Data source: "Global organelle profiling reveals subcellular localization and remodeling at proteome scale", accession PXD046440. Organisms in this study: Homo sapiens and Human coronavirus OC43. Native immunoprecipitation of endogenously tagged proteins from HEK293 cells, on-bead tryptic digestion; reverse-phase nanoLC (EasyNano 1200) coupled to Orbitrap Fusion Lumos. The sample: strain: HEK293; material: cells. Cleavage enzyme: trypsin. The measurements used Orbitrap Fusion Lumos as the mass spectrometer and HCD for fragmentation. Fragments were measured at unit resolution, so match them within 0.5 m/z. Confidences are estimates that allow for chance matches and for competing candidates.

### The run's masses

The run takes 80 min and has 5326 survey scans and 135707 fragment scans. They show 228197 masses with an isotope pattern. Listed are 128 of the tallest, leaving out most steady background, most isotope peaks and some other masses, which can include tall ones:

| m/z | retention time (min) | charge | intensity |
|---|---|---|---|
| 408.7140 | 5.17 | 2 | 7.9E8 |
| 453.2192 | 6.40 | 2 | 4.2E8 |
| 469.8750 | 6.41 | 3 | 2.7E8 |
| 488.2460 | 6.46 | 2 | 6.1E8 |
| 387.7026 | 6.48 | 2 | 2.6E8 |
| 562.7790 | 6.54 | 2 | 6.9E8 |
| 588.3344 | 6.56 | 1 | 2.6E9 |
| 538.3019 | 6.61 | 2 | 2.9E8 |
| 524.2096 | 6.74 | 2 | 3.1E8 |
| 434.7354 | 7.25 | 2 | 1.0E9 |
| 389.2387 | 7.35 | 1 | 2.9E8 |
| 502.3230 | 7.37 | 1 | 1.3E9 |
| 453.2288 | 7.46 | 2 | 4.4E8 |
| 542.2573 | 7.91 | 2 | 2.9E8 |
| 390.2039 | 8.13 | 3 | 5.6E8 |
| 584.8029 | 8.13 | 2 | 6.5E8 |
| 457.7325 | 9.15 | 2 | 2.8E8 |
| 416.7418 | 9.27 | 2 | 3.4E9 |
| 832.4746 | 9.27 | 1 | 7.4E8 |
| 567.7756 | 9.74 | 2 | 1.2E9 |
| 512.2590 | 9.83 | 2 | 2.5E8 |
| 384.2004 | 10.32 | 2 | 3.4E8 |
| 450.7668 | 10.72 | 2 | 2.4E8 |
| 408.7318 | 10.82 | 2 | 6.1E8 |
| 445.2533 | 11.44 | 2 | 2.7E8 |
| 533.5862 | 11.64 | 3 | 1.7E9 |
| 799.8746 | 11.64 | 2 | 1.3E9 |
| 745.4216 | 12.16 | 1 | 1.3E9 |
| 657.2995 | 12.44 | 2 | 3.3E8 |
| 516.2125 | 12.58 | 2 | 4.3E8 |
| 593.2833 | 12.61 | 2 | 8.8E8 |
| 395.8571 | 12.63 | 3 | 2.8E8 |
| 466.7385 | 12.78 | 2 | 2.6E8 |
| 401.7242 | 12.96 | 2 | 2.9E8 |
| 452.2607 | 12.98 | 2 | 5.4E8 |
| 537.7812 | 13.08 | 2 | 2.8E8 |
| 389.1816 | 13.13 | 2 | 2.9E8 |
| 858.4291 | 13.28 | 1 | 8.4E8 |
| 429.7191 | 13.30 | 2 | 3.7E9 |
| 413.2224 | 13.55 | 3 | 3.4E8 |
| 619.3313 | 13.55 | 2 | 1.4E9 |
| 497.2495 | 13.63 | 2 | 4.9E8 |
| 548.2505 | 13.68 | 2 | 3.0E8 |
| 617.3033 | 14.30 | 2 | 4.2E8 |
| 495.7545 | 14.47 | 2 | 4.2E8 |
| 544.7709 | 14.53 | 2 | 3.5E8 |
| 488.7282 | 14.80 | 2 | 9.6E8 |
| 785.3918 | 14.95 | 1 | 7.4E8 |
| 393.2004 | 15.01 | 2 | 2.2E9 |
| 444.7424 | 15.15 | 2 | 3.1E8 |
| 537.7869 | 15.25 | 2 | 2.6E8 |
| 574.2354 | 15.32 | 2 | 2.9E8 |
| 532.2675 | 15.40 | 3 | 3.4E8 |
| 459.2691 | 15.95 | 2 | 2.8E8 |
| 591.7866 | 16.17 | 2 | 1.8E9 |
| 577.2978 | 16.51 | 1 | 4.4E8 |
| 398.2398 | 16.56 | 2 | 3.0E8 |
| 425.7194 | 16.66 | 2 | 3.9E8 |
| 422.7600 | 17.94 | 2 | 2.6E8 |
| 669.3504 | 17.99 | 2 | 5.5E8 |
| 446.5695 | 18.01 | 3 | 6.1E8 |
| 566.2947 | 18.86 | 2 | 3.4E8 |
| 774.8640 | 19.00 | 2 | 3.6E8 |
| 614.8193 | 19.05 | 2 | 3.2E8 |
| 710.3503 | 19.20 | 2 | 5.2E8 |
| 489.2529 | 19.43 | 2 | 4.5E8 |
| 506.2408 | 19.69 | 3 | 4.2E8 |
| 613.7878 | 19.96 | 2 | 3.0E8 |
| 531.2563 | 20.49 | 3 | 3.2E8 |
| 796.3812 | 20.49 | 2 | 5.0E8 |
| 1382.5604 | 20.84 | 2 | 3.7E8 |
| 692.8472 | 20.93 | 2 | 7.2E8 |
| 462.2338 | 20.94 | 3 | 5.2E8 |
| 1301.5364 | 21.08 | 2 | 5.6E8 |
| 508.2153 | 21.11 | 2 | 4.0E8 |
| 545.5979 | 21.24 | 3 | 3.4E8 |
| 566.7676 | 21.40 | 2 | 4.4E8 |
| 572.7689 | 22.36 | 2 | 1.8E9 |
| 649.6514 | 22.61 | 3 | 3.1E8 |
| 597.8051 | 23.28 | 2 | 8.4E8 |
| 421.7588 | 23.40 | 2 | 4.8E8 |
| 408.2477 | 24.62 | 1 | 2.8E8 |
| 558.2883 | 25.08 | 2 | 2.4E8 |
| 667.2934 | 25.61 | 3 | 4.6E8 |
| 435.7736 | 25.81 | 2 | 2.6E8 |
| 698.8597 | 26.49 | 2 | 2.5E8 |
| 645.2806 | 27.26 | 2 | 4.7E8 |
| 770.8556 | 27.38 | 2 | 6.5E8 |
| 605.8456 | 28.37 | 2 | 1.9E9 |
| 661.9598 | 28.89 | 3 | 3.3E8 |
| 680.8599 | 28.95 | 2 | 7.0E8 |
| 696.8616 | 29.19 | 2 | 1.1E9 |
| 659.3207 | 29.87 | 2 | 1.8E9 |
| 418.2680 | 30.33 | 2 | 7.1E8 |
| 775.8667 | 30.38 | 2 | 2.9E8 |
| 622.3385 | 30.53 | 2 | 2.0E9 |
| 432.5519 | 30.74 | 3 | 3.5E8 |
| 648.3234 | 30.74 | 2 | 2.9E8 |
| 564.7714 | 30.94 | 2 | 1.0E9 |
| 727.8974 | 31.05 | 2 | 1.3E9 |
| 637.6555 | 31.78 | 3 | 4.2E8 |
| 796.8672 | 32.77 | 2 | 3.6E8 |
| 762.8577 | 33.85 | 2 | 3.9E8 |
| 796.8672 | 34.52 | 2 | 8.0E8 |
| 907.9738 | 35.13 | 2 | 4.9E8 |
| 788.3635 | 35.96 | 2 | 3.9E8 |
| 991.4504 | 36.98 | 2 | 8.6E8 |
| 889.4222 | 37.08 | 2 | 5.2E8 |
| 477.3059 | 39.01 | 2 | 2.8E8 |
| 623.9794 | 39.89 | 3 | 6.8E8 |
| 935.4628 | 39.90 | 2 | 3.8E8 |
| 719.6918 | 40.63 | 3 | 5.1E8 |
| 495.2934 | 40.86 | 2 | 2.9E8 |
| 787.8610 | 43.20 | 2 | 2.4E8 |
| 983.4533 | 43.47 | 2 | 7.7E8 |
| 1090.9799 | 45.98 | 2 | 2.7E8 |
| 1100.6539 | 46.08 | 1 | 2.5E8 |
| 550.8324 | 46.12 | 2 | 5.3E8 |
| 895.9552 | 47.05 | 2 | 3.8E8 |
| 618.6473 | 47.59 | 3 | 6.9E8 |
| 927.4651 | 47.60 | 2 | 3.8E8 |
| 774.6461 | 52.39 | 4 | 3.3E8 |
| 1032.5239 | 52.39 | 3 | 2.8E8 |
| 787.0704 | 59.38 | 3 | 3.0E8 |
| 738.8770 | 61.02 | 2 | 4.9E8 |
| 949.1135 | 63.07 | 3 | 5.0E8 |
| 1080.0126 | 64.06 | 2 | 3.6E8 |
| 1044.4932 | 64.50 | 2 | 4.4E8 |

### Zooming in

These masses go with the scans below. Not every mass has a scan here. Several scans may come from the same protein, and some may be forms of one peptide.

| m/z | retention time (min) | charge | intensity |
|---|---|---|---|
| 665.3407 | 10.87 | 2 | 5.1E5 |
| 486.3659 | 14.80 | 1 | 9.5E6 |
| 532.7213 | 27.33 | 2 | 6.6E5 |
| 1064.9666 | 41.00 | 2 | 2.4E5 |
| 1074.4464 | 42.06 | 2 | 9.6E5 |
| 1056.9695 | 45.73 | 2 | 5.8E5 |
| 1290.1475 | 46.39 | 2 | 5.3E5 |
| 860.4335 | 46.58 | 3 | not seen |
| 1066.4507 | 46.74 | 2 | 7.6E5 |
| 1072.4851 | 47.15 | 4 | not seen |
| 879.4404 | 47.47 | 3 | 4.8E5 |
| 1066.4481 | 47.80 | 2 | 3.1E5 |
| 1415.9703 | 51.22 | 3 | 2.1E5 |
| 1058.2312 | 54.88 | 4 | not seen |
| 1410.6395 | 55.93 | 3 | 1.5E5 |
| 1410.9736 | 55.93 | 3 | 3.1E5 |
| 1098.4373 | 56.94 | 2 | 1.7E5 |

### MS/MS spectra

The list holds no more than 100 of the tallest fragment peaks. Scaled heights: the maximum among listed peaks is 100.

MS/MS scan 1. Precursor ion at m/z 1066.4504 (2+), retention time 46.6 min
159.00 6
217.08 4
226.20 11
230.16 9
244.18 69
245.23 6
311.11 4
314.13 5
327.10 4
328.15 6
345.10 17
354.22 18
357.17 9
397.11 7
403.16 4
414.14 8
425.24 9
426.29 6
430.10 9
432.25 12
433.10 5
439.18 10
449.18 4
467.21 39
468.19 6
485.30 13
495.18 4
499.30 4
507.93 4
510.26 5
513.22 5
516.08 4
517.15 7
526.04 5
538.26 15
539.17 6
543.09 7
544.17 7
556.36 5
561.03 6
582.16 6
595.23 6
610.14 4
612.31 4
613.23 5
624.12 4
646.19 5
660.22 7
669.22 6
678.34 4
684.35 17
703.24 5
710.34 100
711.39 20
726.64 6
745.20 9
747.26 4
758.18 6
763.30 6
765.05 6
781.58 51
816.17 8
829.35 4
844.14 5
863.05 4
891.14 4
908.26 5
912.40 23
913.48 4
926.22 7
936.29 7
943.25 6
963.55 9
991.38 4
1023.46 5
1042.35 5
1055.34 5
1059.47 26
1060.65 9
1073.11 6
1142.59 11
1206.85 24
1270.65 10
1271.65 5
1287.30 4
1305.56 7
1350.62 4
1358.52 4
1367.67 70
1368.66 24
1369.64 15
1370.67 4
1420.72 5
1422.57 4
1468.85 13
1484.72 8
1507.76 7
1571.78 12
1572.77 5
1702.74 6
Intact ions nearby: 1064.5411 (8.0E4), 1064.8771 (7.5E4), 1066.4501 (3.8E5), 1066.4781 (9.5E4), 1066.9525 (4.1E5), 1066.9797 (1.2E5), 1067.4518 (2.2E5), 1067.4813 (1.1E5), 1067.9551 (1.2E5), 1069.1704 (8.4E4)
Fragment annotation: y8 710.34, y2 244.18, y9 781.58, y5-18 467.21, y11 1059.47, y12 1206.85, y10 912.40, y8 iso1 711.39, b3 345.10, y6-18 538.26, y5 485.30, b4 432.25, y15 1571.78, y2-18 226.20, y3 357.17, b2 230.16, y11 iso1 1060.65, b7-18 745.20, y14 1484.72, b4-18 414.14, b5-18 543.09, b8 926.22, b7 763.30, b5 561.03, b3-17 328.15, y6-18 iso1 539.17, y15 iso1 1572.77, b9-18 1055.34, y7 613.23, y6 556.36, b8-18 908.26, b4 iso1 433.10, b3-18 327.10, b12 1422.57, y10 iso1 913.48
Proposed sequence: DNDSESDYM(ox)FMAPGAGAIPK
Match confidence: confident

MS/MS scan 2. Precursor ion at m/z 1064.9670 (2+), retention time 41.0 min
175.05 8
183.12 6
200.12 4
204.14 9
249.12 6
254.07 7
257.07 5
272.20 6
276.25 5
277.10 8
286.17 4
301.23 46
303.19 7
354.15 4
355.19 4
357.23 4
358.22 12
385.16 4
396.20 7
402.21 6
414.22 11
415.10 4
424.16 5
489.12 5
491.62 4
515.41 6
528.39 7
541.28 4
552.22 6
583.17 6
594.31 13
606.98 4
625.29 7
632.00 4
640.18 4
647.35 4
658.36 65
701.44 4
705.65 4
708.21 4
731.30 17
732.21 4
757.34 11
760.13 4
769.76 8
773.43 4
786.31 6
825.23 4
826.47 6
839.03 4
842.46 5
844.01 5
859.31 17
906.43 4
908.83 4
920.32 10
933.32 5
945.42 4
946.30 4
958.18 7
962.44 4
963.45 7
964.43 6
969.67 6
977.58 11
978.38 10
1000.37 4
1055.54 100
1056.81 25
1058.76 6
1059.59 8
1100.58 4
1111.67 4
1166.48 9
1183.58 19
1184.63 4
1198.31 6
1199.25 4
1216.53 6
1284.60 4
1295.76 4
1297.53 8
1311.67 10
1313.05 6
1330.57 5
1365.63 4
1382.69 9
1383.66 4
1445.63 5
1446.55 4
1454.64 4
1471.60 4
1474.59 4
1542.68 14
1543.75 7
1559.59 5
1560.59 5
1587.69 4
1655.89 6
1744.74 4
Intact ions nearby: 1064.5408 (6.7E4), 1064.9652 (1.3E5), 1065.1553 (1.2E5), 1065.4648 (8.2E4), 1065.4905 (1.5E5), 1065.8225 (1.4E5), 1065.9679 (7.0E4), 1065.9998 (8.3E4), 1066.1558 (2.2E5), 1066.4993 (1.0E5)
Fragment annotation: prec-18^2 1055.54, y6 658.36, y3 301.23, prec-17^2 1056.81, y13-17 1542.68, y7 757.34, y4 414.22, y16-18^2 920.32, y2 204.14, b2 175.05, y4-18 396.20, b3-18 254.07, y13-17 iso1 1543.75, b3 272.20, b6-18 552.22, y10 1216.53, y13 iso1 1560.59, y12 1445.63, y13 1559.59, b5-18 424.16, y11 1330.57, b4 385.16, b13 1471.60, y4 iso1 415.10, a4 357.23, y15 1744.74, y12 iso1 1446.55
Proposed sequence: SSPLGQNDNSEY(ph)VPM(ox)LPGK
Match confidence: leaning
Could also be: SSPLGQNDNS(ph)EYVPM(ox)LPGK, doubtful
These differ only in where the modification sits.

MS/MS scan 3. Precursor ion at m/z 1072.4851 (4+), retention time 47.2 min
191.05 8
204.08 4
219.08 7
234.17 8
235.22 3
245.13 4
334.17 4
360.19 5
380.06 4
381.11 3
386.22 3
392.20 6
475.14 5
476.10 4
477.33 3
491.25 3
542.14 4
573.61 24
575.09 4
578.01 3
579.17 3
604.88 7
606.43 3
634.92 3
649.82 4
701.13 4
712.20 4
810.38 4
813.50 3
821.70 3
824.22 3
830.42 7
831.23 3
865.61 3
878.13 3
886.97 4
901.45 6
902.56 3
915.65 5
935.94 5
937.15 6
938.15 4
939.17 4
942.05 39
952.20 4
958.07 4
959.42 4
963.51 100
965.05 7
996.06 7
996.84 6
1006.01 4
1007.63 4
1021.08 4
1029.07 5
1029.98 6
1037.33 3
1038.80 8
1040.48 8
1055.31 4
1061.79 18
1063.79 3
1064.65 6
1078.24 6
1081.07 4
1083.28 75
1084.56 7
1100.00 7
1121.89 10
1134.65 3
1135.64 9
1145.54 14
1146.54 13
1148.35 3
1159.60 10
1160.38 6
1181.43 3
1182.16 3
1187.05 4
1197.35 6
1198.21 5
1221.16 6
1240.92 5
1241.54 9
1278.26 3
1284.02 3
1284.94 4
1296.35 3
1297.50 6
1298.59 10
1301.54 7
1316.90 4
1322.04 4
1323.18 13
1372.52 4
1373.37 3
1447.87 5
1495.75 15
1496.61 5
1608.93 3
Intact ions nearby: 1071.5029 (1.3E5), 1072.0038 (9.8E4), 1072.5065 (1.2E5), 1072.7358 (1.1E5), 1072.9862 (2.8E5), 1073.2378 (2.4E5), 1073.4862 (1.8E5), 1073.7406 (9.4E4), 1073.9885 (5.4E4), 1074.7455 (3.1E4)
Fragment annotation: y11^2 573.61, y11 1145.54, b20-18^2 or b20-17^2 1121.89, y2 234.17, a2 191.05, b2 219.08, y8 830.42, y9 901.45, b10 1197.35, y4 392.20, y27^2 1447.87, b10 iso1 1198.21, b21^2 1187.05, b3 334.17, y9 iso1 902.56, y8 iso1 831.23, y5 491.25
Proposed sequence: AFDEDEDDPYVPM(cam)RPGVATPLVSSSDYMPM(ox)APQNVSASK
Match confidence: tentative

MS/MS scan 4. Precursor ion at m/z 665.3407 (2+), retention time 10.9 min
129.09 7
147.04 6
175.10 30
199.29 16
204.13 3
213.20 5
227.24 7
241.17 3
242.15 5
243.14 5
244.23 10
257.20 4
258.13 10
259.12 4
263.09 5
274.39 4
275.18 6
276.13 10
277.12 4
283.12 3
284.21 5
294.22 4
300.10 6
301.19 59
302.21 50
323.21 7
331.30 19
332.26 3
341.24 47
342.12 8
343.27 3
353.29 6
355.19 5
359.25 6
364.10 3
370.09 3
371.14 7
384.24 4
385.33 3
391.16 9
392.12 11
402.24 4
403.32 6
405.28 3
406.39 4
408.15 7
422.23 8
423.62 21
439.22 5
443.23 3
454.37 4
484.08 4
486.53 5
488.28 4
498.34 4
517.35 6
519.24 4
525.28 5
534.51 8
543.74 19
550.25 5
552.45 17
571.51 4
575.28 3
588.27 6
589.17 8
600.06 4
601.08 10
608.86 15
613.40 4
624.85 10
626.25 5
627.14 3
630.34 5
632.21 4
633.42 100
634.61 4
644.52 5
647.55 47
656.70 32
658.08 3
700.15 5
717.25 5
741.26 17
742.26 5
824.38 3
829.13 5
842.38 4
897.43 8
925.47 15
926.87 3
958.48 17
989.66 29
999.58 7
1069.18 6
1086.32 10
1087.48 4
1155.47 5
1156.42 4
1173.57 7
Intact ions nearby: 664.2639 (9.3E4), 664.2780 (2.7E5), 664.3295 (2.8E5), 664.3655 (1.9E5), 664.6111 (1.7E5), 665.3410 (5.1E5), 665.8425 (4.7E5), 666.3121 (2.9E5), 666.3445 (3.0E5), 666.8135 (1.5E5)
Fragment annotation: prec-18^2 656.70, y1 175.10, y6^2 423.62, y2 331.30, y8^2 552.45, y7-17 958.48, a2 199.29, y9^2 608.86, b8 999.58, b2 227.24, y4 588.27, b9 1155.47, b3 355.19, b5 613.40, b9 iso1 1156.42, y3-17 443.23
Proposed sequence: LLQEEEQERR
Match confidence: confident

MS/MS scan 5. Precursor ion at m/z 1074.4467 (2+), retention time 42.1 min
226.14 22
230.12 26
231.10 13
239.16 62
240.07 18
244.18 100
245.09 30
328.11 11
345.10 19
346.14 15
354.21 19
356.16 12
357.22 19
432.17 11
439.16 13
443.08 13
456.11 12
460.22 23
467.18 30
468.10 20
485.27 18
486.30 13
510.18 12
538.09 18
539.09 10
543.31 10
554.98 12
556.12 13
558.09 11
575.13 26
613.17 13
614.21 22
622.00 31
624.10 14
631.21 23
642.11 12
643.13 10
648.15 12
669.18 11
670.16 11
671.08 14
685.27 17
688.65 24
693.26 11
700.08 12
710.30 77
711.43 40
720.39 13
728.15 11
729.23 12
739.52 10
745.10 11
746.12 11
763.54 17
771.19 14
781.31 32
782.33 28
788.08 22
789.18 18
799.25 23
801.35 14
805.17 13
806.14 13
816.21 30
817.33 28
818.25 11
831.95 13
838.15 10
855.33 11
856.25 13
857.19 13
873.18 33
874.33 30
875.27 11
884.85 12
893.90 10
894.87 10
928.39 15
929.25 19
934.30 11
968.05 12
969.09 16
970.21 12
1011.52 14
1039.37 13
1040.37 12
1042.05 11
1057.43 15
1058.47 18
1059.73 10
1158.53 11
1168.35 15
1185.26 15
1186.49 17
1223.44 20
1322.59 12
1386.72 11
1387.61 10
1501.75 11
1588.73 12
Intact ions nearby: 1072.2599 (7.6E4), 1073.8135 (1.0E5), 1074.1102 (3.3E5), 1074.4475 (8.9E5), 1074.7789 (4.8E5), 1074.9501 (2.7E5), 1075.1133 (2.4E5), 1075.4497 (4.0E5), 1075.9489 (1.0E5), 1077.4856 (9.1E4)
Relative to scan 1, the neutral mass is about 15.99 Da heavier. Recurring here: scan 1's b4, y2, y3, y5, y6, y7, y8 and y9. Shifted by that mass: scan 1's y10 to 928.39.
Fragment annotation: y2 244.18, y8 710.30, y8 iso1 711.43, y9 781.31, y5-18 467.18, b2 230.12, b6-17 631.21, y2-18 226.14, b3 345.10, y3 357.22, y5 485.27, y10 928.39, y7 613.17, y6 556.12, b6 648.15, y13^2 or y8-17 693.26, b7-17 746.12, b7-18 745.10, b3-17 328.11, b4 432.17
Proposed sequence: DNDSESDYM(ox)FM(ox)APGAGAIPK
Match confidence: confident

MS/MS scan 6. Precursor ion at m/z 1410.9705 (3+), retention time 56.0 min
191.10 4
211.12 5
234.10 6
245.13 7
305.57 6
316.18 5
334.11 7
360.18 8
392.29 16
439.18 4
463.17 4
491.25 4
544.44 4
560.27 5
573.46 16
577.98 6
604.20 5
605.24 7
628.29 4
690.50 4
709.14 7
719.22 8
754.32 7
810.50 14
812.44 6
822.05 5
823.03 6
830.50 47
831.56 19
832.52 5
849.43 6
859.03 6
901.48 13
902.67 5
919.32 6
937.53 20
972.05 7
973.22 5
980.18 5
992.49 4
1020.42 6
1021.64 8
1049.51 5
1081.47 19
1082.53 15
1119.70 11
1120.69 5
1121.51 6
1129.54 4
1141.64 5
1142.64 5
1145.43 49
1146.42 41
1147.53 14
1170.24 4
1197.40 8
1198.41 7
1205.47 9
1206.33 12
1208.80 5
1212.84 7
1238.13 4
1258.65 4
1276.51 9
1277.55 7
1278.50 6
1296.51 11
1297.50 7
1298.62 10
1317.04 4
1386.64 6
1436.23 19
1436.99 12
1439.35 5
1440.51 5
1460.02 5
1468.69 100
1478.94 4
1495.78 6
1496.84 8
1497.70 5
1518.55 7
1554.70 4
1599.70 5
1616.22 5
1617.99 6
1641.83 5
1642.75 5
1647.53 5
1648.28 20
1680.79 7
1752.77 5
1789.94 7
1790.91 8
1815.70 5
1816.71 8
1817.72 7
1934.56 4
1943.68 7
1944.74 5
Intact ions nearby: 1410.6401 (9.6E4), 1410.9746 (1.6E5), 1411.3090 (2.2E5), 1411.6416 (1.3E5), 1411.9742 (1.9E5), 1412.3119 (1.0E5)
Fragment annotation: b27-18^2 1468.69, y11 1145.43, y8 830.50, y11 iso1 1146.42, b8 937.53, y8 iso1 831.56, y4 392.29, y11^2 573.46, y9 901.48, b11 1296.51, y12 1276.51, b10 1197.40, b16-18 1816.71, b10 iso1 1198.41, y6 605.24, b11 iso1 1297.50, y12 iso1 1277.55, b14 1680.79, b3 334.11, y2 234.10, b8-18 919.32, y15 iso1 1642.75, y15 1641.83, y9 iso1 902.67, y31^2 1647.53, b5-18 560.27, y17 1815.70, b3-18 316.18, y12-18 1258.65, a2 191.10, b4 463.17, y14 1554.70, y5 491.25
Proposed sequence: AFDEDEDDPYVPMRPGVATPLVSSSDYMPM(ox)APQNVSASK picked at isotope +1
Match confidence: fairly confident

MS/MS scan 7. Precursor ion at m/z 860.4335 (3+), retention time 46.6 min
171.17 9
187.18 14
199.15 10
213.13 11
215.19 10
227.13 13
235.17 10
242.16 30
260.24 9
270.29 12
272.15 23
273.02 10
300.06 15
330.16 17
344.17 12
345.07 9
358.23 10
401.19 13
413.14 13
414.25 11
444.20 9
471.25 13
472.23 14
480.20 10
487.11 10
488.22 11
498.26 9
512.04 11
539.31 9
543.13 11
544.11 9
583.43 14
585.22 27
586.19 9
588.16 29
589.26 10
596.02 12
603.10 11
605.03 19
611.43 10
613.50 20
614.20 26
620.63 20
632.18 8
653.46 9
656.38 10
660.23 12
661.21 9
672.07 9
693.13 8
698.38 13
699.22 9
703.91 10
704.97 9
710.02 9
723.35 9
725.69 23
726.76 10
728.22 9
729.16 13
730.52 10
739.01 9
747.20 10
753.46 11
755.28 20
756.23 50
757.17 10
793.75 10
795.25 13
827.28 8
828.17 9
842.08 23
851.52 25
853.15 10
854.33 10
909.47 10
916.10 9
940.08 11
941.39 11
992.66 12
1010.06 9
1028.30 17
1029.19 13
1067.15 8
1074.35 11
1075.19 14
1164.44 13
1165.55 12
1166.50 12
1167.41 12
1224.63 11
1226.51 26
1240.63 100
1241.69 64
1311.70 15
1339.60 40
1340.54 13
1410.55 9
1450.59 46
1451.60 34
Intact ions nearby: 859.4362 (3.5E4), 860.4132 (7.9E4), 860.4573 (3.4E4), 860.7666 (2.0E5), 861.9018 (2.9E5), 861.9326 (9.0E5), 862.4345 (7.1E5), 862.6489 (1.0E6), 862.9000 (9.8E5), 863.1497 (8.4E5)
Fragment annotation: y11 1240.63, y11 iso1 1241.69, b7 756.23, b13 1339.60, b5 588.16, y5 585.22, b12 1226.51, y2 272.15, y7 755.28, y9 1028.30, y4 472.23, b3^2 187.18, y6 698.38, y3 401.19, y9 iso1 1029.19, b13 iso1 1340.54, y8 or b18^2 941.39, b7 iso1 757.17, b5 iso1 589.26, b4 487.11, y5 iso1 586.19, y13 1410.55
Proposed sequence: RESNTPAPSTQGLPDSWGIIAEPR
Match confidence: confident

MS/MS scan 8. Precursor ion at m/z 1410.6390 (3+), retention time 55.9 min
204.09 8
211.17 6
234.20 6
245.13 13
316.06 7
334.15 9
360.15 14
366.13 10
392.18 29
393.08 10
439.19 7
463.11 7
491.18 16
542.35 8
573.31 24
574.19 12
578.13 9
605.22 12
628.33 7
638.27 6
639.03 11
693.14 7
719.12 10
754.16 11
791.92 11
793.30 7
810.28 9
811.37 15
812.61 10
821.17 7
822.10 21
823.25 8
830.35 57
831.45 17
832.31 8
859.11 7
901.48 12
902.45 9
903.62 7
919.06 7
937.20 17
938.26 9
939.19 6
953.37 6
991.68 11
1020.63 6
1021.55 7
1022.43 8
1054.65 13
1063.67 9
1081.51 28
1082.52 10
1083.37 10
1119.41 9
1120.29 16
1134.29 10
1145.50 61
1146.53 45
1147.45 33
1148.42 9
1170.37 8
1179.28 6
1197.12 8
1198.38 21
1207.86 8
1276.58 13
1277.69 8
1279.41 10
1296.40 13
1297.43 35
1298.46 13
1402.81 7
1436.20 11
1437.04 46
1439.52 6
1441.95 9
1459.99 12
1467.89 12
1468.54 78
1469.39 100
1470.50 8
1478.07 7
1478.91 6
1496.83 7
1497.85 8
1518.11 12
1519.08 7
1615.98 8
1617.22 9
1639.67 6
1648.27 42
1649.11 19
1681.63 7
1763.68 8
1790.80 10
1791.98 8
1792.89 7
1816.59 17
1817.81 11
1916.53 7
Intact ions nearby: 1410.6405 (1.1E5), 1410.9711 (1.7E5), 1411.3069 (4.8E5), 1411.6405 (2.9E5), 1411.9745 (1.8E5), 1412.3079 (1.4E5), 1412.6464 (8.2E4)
Fragment annotation: b27-18^2 1468.54, y11 1145.50, y8 830.35, y11 iso1 1146.53, y4 392.18, y11^2 573.31, y23^2 1198.38, b7 822.10, b16-18 1816.59, y8 iso1 831.45, b8 937.20, y5 491.18, y12 1276.58, b11 1296.40, y9 901.48, y28^2 1467.89, y6 605.22, y4 iso1 393.08, b5 578.13, b8 iso1 938.26, b3 334.15, b7 iso1 823.25, y12 iso1 1277.69, b22^2 1207.86, b3-18 316.06, b4 463.11, b27^2 1478.07, y13 1439.52, b10-18 1179.28, y2 234.20
Proposed sequence: AFDEDEDDPYVPMRPGVATPLVSSSDYMPM(ox)APQNVSASK
Match confidence: confident

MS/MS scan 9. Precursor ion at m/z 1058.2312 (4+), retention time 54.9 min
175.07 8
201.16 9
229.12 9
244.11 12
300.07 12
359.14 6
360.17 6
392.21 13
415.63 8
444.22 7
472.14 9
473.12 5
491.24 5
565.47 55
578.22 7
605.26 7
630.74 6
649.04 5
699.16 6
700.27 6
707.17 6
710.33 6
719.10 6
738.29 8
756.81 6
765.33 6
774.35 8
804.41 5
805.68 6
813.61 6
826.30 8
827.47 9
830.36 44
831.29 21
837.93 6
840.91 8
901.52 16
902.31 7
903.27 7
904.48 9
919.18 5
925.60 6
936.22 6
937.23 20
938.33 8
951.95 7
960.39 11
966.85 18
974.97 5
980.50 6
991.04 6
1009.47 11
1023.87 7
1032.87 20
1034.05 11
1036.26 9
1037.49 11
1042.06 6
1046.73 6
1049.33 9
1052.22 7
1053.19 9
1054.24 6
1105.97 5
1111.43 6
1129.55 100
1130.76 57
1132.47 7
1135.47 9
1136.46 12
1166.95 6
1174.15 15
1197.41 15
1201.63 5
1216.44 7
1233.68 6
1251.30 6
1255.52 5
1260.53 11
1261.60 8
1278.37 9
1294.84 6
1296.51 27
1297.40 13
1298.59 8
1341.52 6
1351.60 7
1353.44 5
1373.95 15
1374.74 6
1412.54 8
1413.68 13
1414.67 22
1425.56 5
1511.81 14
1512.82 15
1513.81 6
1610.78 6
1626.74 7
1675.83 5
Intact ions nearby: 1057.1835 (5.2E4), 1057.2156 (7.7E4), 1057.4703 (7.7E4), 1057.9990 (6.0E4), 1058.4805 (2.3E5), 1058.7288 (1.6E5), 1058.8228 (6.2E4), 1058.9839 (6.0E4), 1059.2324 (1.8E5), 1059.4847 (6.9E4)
The same neutral mass as scan 8, in a different charge state. A modification may sit on another residue here, which would move the fragments between the two sites. The peaks in common include scan 8's b5, b8, b11, y4, y5, y6, y8 and y9.
Fragment annotation: y11 1129.55, y11^2 565.47, y8 830.36, b11 1296.51, y8 iso1 831.29, b8 937.23, y9 901.52, b10 1197.41, b11 iso1 1297.40, y4 392.21, y12 1260.53, b2-18 201.16, b11-18 1278.37, y8^2 415.63, y12 iso1 1261.60, b8 iso1 938.33, b5 578.22, y6 605.26, b6 707.17, y5 491.24, b8-18 919.18
Proposed sequence: AFDEDEDDPYVPM(ox)RPGVATPLVSSSDYMPMAPQNVSASK
Match confidence: leaning
Could also be: AFDEDEDDPYVPMRPGVATPLVSSSDYM(ox)PMAPQNVSASK, doubtful
These differ only in where the modification sits.

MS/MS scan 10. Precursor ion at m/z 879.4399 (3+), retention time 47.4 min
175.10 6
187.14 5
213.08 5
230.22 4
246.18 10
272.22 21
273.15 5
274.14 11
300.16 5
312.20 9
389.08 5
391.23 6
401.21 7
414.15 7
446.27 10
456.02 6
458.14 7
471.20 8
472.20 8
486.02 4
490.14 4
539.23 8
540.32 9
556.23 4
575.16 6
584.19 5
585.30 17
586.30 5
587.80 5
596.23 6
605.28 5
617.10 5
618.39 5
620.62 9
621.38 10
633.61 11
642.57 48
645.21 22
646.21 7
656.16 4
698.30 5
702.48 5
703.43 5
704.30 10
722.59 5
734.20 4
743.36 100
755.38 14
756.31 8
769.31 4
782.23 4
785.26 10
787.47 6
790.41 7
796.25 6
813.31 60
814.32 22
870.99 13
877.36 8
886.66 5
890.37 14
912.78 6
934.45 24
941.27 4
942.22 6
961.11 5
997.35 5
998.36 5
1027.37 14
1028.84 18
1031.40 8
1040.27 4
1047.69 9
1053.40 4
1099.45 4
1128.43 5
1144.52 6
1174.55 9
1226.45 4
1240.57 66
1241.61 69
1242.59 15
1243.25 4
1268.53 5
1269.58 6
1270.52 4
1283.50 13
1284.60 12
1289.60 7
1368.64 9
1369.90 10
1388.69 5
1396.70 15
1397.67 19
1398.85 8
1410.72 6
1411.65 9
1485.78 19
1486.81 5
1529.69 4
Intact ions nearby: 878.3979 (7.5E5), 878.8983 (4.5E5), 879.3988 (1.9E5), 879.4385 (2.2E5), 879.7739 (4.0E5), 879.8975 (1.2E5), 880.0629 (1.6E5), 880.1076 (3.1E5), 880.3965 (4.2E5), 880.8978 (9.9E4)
Compared with scan 7, the neutral mass is about 57.02 Da heavier. Shared peaks include that scan's y2, y3, y4, y5, y6, y7, y11 and y13. Moved by the same mass: scan 7's b5 to 645.21, b7 to 813.31, b12 to 1283.50, b13 to 1396.70.
Fragment annotation: y11 1240.57, b7 813.31, b12^2 642.57, b7 iso1 814.32, b5 645.21, y2 272.22, y5 585.30, b13 1396.70, y7 755.38, b12 1283.50, b12 iso1 1284.60, b22-17^2 or b22-18^2 1174.55, y4 472.20, y8^2 471.20, y7 iso1 756.31, y3 401.21, b5 iso1 646.21, y13 1410.72, y1 175.10, b9 997.35, y5 iso1 586.30, y6 698.30, b11 1226.45
Proposed sequence: (cam)-RESNTPAPSTQGLPDSWGIIAEPR
Match confidence: leaning
Could also be: RE(cam)SNTPAPSTQGLPDSWGIIAEPR, doubtful
These differ only in where the modification sits.

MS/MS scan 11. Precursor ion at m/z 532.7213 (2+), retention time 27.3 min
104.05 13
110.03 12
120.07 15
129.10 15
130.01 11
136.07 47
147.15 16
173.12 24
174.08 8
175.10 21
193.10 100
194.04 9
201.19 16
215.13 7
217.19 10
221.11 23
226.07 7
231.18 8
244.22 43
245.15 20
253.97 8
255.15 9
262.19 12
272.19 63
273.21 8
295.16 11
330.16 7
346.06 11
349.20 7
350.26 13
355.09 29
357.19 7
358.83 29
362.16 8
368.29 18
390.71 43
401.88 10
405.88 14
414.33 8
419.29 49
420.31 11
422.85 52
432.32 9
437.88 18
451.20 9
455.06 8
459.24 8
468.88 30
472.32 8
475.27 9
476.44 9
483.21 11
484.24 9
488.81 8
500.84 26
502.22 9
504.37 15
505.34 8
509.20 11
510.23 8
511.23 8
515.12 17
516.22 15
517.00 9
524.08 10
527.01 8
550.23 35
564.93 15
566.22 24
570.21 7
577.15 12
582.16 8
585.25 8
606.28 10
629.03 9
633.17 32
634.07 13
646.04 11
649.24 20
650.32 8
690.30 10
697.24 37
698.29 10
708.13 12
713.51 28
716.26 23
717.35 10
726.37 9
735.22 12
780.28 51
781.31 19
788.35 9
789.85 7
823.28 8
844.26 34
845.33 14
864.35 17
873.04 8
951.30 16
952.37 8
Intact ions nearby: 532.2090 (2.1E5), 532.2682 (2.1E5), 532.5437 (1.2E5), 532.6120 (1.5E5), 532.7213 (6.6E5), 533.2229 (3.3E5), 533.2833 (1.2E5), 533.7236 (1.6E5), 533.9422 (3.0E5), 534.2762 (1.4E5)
Fragment annotation: a2 193.10, y2 272.19, y6^2 422.85, y3 419.29, imm Y 136.07, y5 697.24, y4 550.23, y6 844.26, b2 221.11, y1 175.10, b4 515.12, y7^2 504.37, imm F 120.07, y6 iso1 845.33, imm M 104.05, y3 iso1 420.31, y5 iso1 698.29, y2-17 255.15, y5^2 349.20
Proposed sequence: GYM(ox)M(ox)MFPR
Match confidence: fairly confident
Could also be: GYM(ox)MM(ox)FPR, doubtful
These differ only in where the modification sits.

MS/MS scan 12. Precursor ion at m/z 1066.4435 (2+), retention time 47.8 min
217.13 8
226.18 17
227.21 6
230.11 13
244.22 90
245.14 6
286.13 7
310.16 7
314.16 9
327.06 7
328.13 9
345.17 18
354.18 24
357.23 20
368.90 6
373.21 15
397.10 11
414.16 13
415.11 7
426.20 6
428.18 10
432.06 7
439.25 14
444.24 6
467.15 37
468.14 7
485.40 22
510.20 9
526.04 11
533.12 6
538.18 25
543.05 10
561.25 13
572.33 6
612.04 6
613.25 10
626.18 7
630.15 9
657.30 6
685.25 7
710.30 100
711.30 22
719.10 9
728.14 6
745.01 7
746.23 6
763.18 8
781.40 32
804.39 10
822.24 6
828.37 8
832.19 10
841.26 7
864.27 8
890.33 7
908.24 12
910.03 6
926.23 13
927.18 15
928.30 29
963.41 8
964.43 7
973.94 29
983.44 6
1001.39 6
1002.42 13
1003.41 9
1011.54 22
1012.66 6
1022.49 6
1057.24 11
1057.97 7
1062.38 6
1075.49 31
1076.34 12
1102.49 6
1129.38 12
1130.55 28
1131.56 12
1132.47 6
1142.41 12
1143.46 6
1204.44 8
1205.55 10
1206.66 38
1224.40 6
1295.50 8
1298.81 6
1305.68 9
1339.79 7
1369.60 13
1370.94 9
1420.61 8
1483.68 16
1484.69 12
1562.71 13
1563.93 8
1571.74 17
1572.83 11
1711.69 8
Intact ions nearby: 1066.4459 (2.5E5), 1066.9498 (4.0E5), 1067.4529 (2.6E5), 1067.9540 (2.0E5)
Same precursor as scan 1. A modification may sit on another residue here, which would move the fragments between the two sites. Shared peaks include scan 1's y2, y3, y5, y7, y8, y9, y12 and y15.
Fragment annotation: y8 710.30, y2 244.22, y12 1206.66, y5-18 467.15, y9 781.40, y11 1075.49, y10 928.30, y11^2 or y6-18 538.18, y8 iso1 711.30, y5 485.40, y3 357.23, b3 345.17, y15 1571.74, y2-18 226.18, b8 926.23, b4-18 414.16, b5 561.25, y13 1369.60, b2 230.11, y11 iso1 1076.34, b8-18 908.24, b9 1057.24, y15 iso1 1572.83, y7 613.25, b5-18 543.05, y4 428.18, b6-18 630.15, b3-17 328.13, b10 1204.44, b7 763.18, y13^2 685.25, b4 432.06, b7-18 745.01, b3-18 327.06, y5-18 iso1 468.14, a5 533.12
Proposed sequence: DNDSESDYMFM(ox)APGAGAIPK
Match confidence: fairly confident

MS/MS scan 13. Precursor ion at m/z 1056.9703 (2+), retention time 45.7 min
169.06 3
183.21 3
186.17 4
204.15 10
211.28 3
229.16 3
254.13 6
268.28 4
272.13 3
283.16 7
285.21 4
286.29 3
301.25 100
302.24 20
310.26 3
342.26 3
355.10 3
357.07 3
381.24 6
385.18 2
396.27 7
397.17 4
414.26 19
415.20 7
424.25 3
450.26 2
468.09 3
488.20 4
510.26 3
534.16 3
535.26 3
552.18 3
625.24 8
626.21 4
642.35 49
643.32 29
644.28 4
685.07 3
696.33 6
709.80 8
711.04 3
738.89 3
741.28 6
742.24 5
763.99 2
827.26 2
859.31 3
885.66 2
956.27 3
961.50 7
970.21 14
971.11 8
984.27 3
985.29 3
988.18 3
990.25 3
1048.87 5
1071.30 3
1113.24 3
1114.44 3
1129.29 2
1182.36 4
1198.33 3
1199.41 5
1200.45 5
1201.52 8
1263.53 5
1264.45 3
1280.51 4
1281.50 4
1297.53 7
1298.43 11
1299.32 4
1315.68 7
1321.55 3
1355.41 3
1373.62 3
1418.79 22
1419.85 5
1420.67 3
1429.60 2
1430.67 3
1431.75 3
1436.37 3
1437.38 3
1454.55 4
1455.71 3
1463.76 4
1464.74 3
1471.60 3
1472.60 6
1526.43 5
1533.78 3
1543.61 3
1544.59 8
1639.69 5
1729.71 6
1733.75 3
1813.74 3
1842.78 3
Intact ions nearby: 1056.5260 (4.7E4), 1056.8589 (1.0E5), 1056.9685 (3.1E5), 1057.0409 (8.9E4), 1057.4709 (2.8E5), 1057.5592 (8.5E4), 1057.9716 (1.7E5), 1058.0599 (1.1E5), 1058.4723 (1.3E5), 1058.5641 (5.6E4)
Fragment annotation: y3 301.25, y6 642.35, y4 414.26, y17^2 970.21, y2 204.15, y6-17 625.24, y11-17 1297.53, y3-18 283.16, y4-18 396.27, y4 iso1 415.20, b3-18 254.13, b13-17 1454.55, y6-17 iso1 626.21, y2-18 186.17, b13 1471.60, b13-17 iso1 1455.71, b12-17 1355.41, b6-18 552.18, b5-18 424.25, b3 272.13, y13 1543.61, y12 1429.60, b4 385.18
Proposed sequence: SSPLGQNDNSEY(ph)VPMLPGK
Match confidence: confident

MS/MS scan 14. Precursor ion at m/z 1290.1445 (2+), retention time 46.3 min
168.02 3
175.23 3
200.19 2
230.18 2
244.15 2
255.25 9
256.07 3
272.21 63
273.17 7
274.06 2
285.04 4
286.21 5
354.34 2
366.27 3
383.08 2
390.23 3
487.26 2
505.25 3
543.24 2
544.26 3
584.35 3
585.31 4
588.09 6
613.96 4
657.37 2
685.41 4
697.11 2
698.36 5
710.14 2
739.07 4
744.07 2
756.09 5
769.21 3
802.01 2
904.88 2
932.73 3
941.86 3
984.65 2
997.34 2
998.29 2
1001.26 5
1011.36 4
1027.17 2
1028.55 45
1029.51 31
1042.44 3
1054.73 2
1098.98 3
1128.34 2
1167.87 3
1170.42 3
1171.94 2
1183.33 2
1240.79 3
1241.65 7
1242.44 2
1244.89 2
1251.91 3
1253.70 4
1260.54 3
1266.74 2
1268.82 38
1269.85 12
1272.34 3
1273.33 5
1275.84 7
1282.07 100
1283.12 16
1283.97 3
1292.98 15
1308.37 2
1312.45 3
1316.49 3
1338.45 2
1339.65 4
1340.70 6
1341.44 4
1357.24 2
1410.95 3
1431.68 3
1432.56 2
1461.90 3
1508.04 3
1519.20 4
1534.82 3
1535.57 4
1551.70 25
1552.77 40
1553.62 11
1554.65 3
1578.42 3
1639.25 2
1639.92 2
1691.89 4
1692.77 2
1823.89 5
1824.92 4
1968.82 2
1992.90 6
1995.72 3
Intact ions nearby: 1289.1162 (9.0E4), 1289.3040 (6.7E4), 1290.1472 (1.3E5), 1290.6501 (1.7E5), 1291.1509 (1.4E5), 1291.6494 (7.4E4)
Same neutral mass as scan 7, in a different charge state and at about the same time. Recurring here: that scan's b4, b5, b13, y2, y5, y6, y9 and y11.
Fragment annotation: prec-17^2 1282.07, y2 272.21, y9 1028.55, y9 iso1 1029.51, b15 1551.70, y2-17 255.25, b5 588.09, y17 1823.89, y6 698.36, b2 286.21, b6 685.41, y5 585.31, b13 1339.65, y1 175.23, b15-17 1534.82, y11 1240.79, a6 657.37, b4 487.26, y3-18 383.08
Proposed sequence: RESNTPAPSTQGLPDSWGIIAEPR
Match confidence: confident

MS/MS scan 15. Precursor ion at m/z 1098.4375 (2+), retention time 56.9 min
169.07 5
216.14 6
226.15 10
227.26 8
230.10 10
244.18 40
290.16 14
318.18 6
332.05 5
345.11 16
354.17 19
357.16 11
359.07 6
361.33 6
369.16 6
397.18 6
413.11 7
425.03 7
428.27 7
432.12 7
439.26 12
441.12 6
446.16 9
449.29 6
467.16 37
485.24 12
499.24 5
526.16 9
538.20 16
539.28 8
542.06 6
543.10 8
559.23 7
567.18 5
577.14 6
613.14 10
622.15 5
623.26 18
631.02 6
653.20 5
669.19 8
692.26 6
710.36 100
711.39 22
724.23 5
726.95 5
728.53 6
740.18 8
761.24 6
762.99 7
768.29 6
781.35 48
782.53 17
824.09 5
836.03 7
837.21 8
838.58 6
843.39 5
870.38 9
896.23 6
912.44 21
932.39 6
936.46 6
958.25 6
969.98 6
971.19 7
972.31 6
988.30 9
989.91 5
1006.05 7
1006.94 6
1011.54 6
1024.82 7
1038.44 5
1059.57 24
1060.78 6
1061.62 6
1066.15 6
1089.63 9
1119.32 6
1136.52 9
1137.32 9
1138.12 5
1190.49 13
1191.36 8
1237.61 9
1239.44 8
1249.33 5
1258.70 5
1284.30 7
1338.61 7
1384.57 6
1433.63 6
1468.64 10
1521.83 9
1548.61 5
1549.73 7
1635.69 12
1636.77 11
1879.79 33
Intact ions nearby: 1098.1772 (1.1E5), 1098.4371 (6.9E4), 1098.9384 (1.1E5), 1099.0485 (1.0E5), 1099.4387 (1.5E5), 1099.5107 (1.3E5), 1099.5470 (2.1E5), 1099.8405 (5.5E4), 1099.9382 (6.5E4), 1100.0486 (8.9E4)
Against scan 5, this peptide measures about 47.98 Da heavier. Shared peaks include scan 5's b3, b4, y2, y3, y5, y7, y8 and y9.
Fragment annotation: y8 710.36, y9 781.35, y2 244.18, y5-18 467.16, y11 1059.57, y8 iso1 711.39, y10 912.44, y9 iso1 782.53, y6-18 538.20, b3 345.11, y12 1190.49, y15 1635.69, y5 485.24, y3 357.16, y15 iso1 1636.77, b2 230.10, y2-18 226.15, y7 613.14, prec-18^2 1089.63, b8-18 988.30, y12 iso1 1191.36, b5-18 543.10, b7 762.99, b8 1006.05, b10 1284.30, b4 432.12, y4 428.27, b6-17 631.02, b9-18 1119.32, y8-18 692.26, y13 1433.63, y14 1548.61
Proposed sequence: DNDSESDY(ph)MFMAPGAGAIPK
Match confidence: fairly confident

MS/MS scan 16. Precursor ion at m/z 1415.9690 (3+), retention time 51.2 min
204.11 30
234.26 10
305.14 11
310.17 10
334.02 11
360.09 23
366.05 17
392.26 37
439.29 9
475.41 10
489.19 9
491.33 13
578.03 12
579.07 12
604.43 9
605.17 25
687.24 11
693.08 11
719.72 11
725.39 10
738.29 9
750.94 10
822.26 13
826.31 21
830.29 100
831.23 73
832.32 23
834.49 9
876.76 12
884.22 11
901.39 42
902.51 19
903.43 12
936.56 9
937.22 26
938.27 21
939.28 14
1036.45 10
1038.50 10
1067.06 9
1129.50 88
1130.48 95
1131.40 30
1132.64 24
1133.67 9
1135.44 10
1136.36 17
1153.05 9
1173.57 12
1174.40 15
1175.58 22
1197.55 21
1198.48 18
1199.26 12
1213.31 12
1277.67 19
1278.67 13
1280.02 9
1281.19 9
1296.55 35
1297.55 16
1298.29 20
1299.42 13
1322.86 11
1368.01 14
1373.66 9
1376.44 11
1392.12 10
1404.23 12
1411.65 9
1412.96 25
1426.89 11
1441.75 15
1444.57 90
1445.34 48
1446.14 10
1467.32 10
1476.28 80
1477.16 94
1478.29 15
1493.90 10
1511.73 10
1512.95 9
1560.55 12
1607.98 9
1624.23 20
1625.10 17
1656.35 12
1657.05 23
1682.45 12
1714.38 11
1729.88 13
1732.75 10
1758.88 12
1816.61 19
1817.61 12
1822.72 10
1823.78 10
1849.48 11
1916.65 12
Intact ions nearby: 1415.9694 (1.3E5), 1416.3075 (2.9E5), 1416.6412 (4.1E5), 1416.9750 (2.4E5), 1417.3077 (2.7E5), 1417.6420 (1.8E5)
Compared with scan 8, the neutral mass is about 15.99 Da heavier. Recurring here: scan 8's b8, b11, y2, y4, y5, y6, y8 and y9.
Fragment annotation: y8 830.29, y11 1129.50, y9 901.39, y4 392.26, b11 1296.55, b8 937.22, y6 605.17, b10 1197.55, y9 iso1 902.51, b11 iso1 1297.55, b7 822.26, y5 491.33, b26^2 1404.23, b5 578.03, b3 334.02, y3 305.14, y2 234.26, a16 1822.72, b29^2 1607.98
Proposed sequence: AFDEDEDDPYVPM(ox)RPGVATPLVSSSDYM(ox)PMAPQNVSASK
Match confidence: fairly confident

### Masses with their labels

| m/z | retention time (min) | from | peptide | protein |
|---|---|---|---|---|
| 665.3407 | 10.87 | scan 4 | LLQEEEQERR | IRS4 |
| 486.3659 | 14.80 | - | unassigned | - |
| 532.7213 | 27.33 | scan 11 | GYM(ox)M(ox)MFPR (site uncertain) | IRS4 |
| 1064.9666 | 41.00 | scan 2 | SSPLGQNDNSEY(ph)VPM(ox)LPGK (site uncertain) | IRS4 |
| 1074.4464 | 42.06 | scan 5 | DNDSESDYM(ox)FM(ox)APGAGAIPK | IRS4 |
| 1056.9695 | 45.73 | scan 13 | SSPLGQNDNSEY(ph)VPMLPGK | IRS4 |
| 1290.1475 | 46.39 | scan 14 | RESNTPAPSTQGLPDSWGIIAEPR | IRS4 |
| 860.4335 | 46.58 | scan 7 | RESNTPAPSTQGLPDSWGIIAEPR | IRS4 |
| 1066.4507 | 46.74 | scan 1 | DNDSESDYM(ox)FMAPGAGAIPK | IRS4 |
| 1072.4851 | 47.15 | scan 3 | AFDEDEDDPYVPM(cam)RPGVATPLVSSSDYMPM(ox)APQNVSASK (uncertain) | IRS4, if the peptide is right |
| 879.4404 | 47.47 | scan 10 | (cam)-RESNTPAPSTQGLPDSWGIIAEPR (uncertain) | IRS4, if the peptide is right |
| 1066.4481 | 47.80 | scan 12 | DNDSESDYMFM(ox)APGAGAIPK | IRS4 |
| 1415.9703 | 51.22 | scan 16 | AFDEDEDDPYVPM(ox)RPGVATPLVSSSDYM(ox)PMAPQNVSASK | IRS4 |
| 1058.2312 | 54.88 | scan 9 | AFDEDEDDPYVPM(ox)RPGVATPLVSSSDYMPMAPQNVSASK (site uncertain) | IRS4 |
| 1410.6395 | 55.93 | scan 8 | AFDEDEDDPYVPMRPGVATPLVSSSDYMPM(ox)APQNVSASK | IRS4 |
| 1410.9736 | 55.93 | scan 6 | AFDEDEDDPYVPMRPGVATPLVSSSDYMPM(ox)APQNVSASK picked at isotope +1 | IRS4 |
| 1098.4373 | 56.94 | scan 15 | DNDSESDY(ph)MFMAPGAGAIPK | IRS4 |

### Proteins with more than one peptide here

- Scans 1, 2, 4, 5, 6, 7, 8, 9, 11, 12, 13, 14, 15 and 16: 6 peptides of Insulin receptor substrate 4 (IRS4, O14654). These scans cover residues 691-729, 742-749, 772-791, 817-835, 929-952 and 1074-1083 of its 1257 residues. Scans 3 and 10 may belong here too.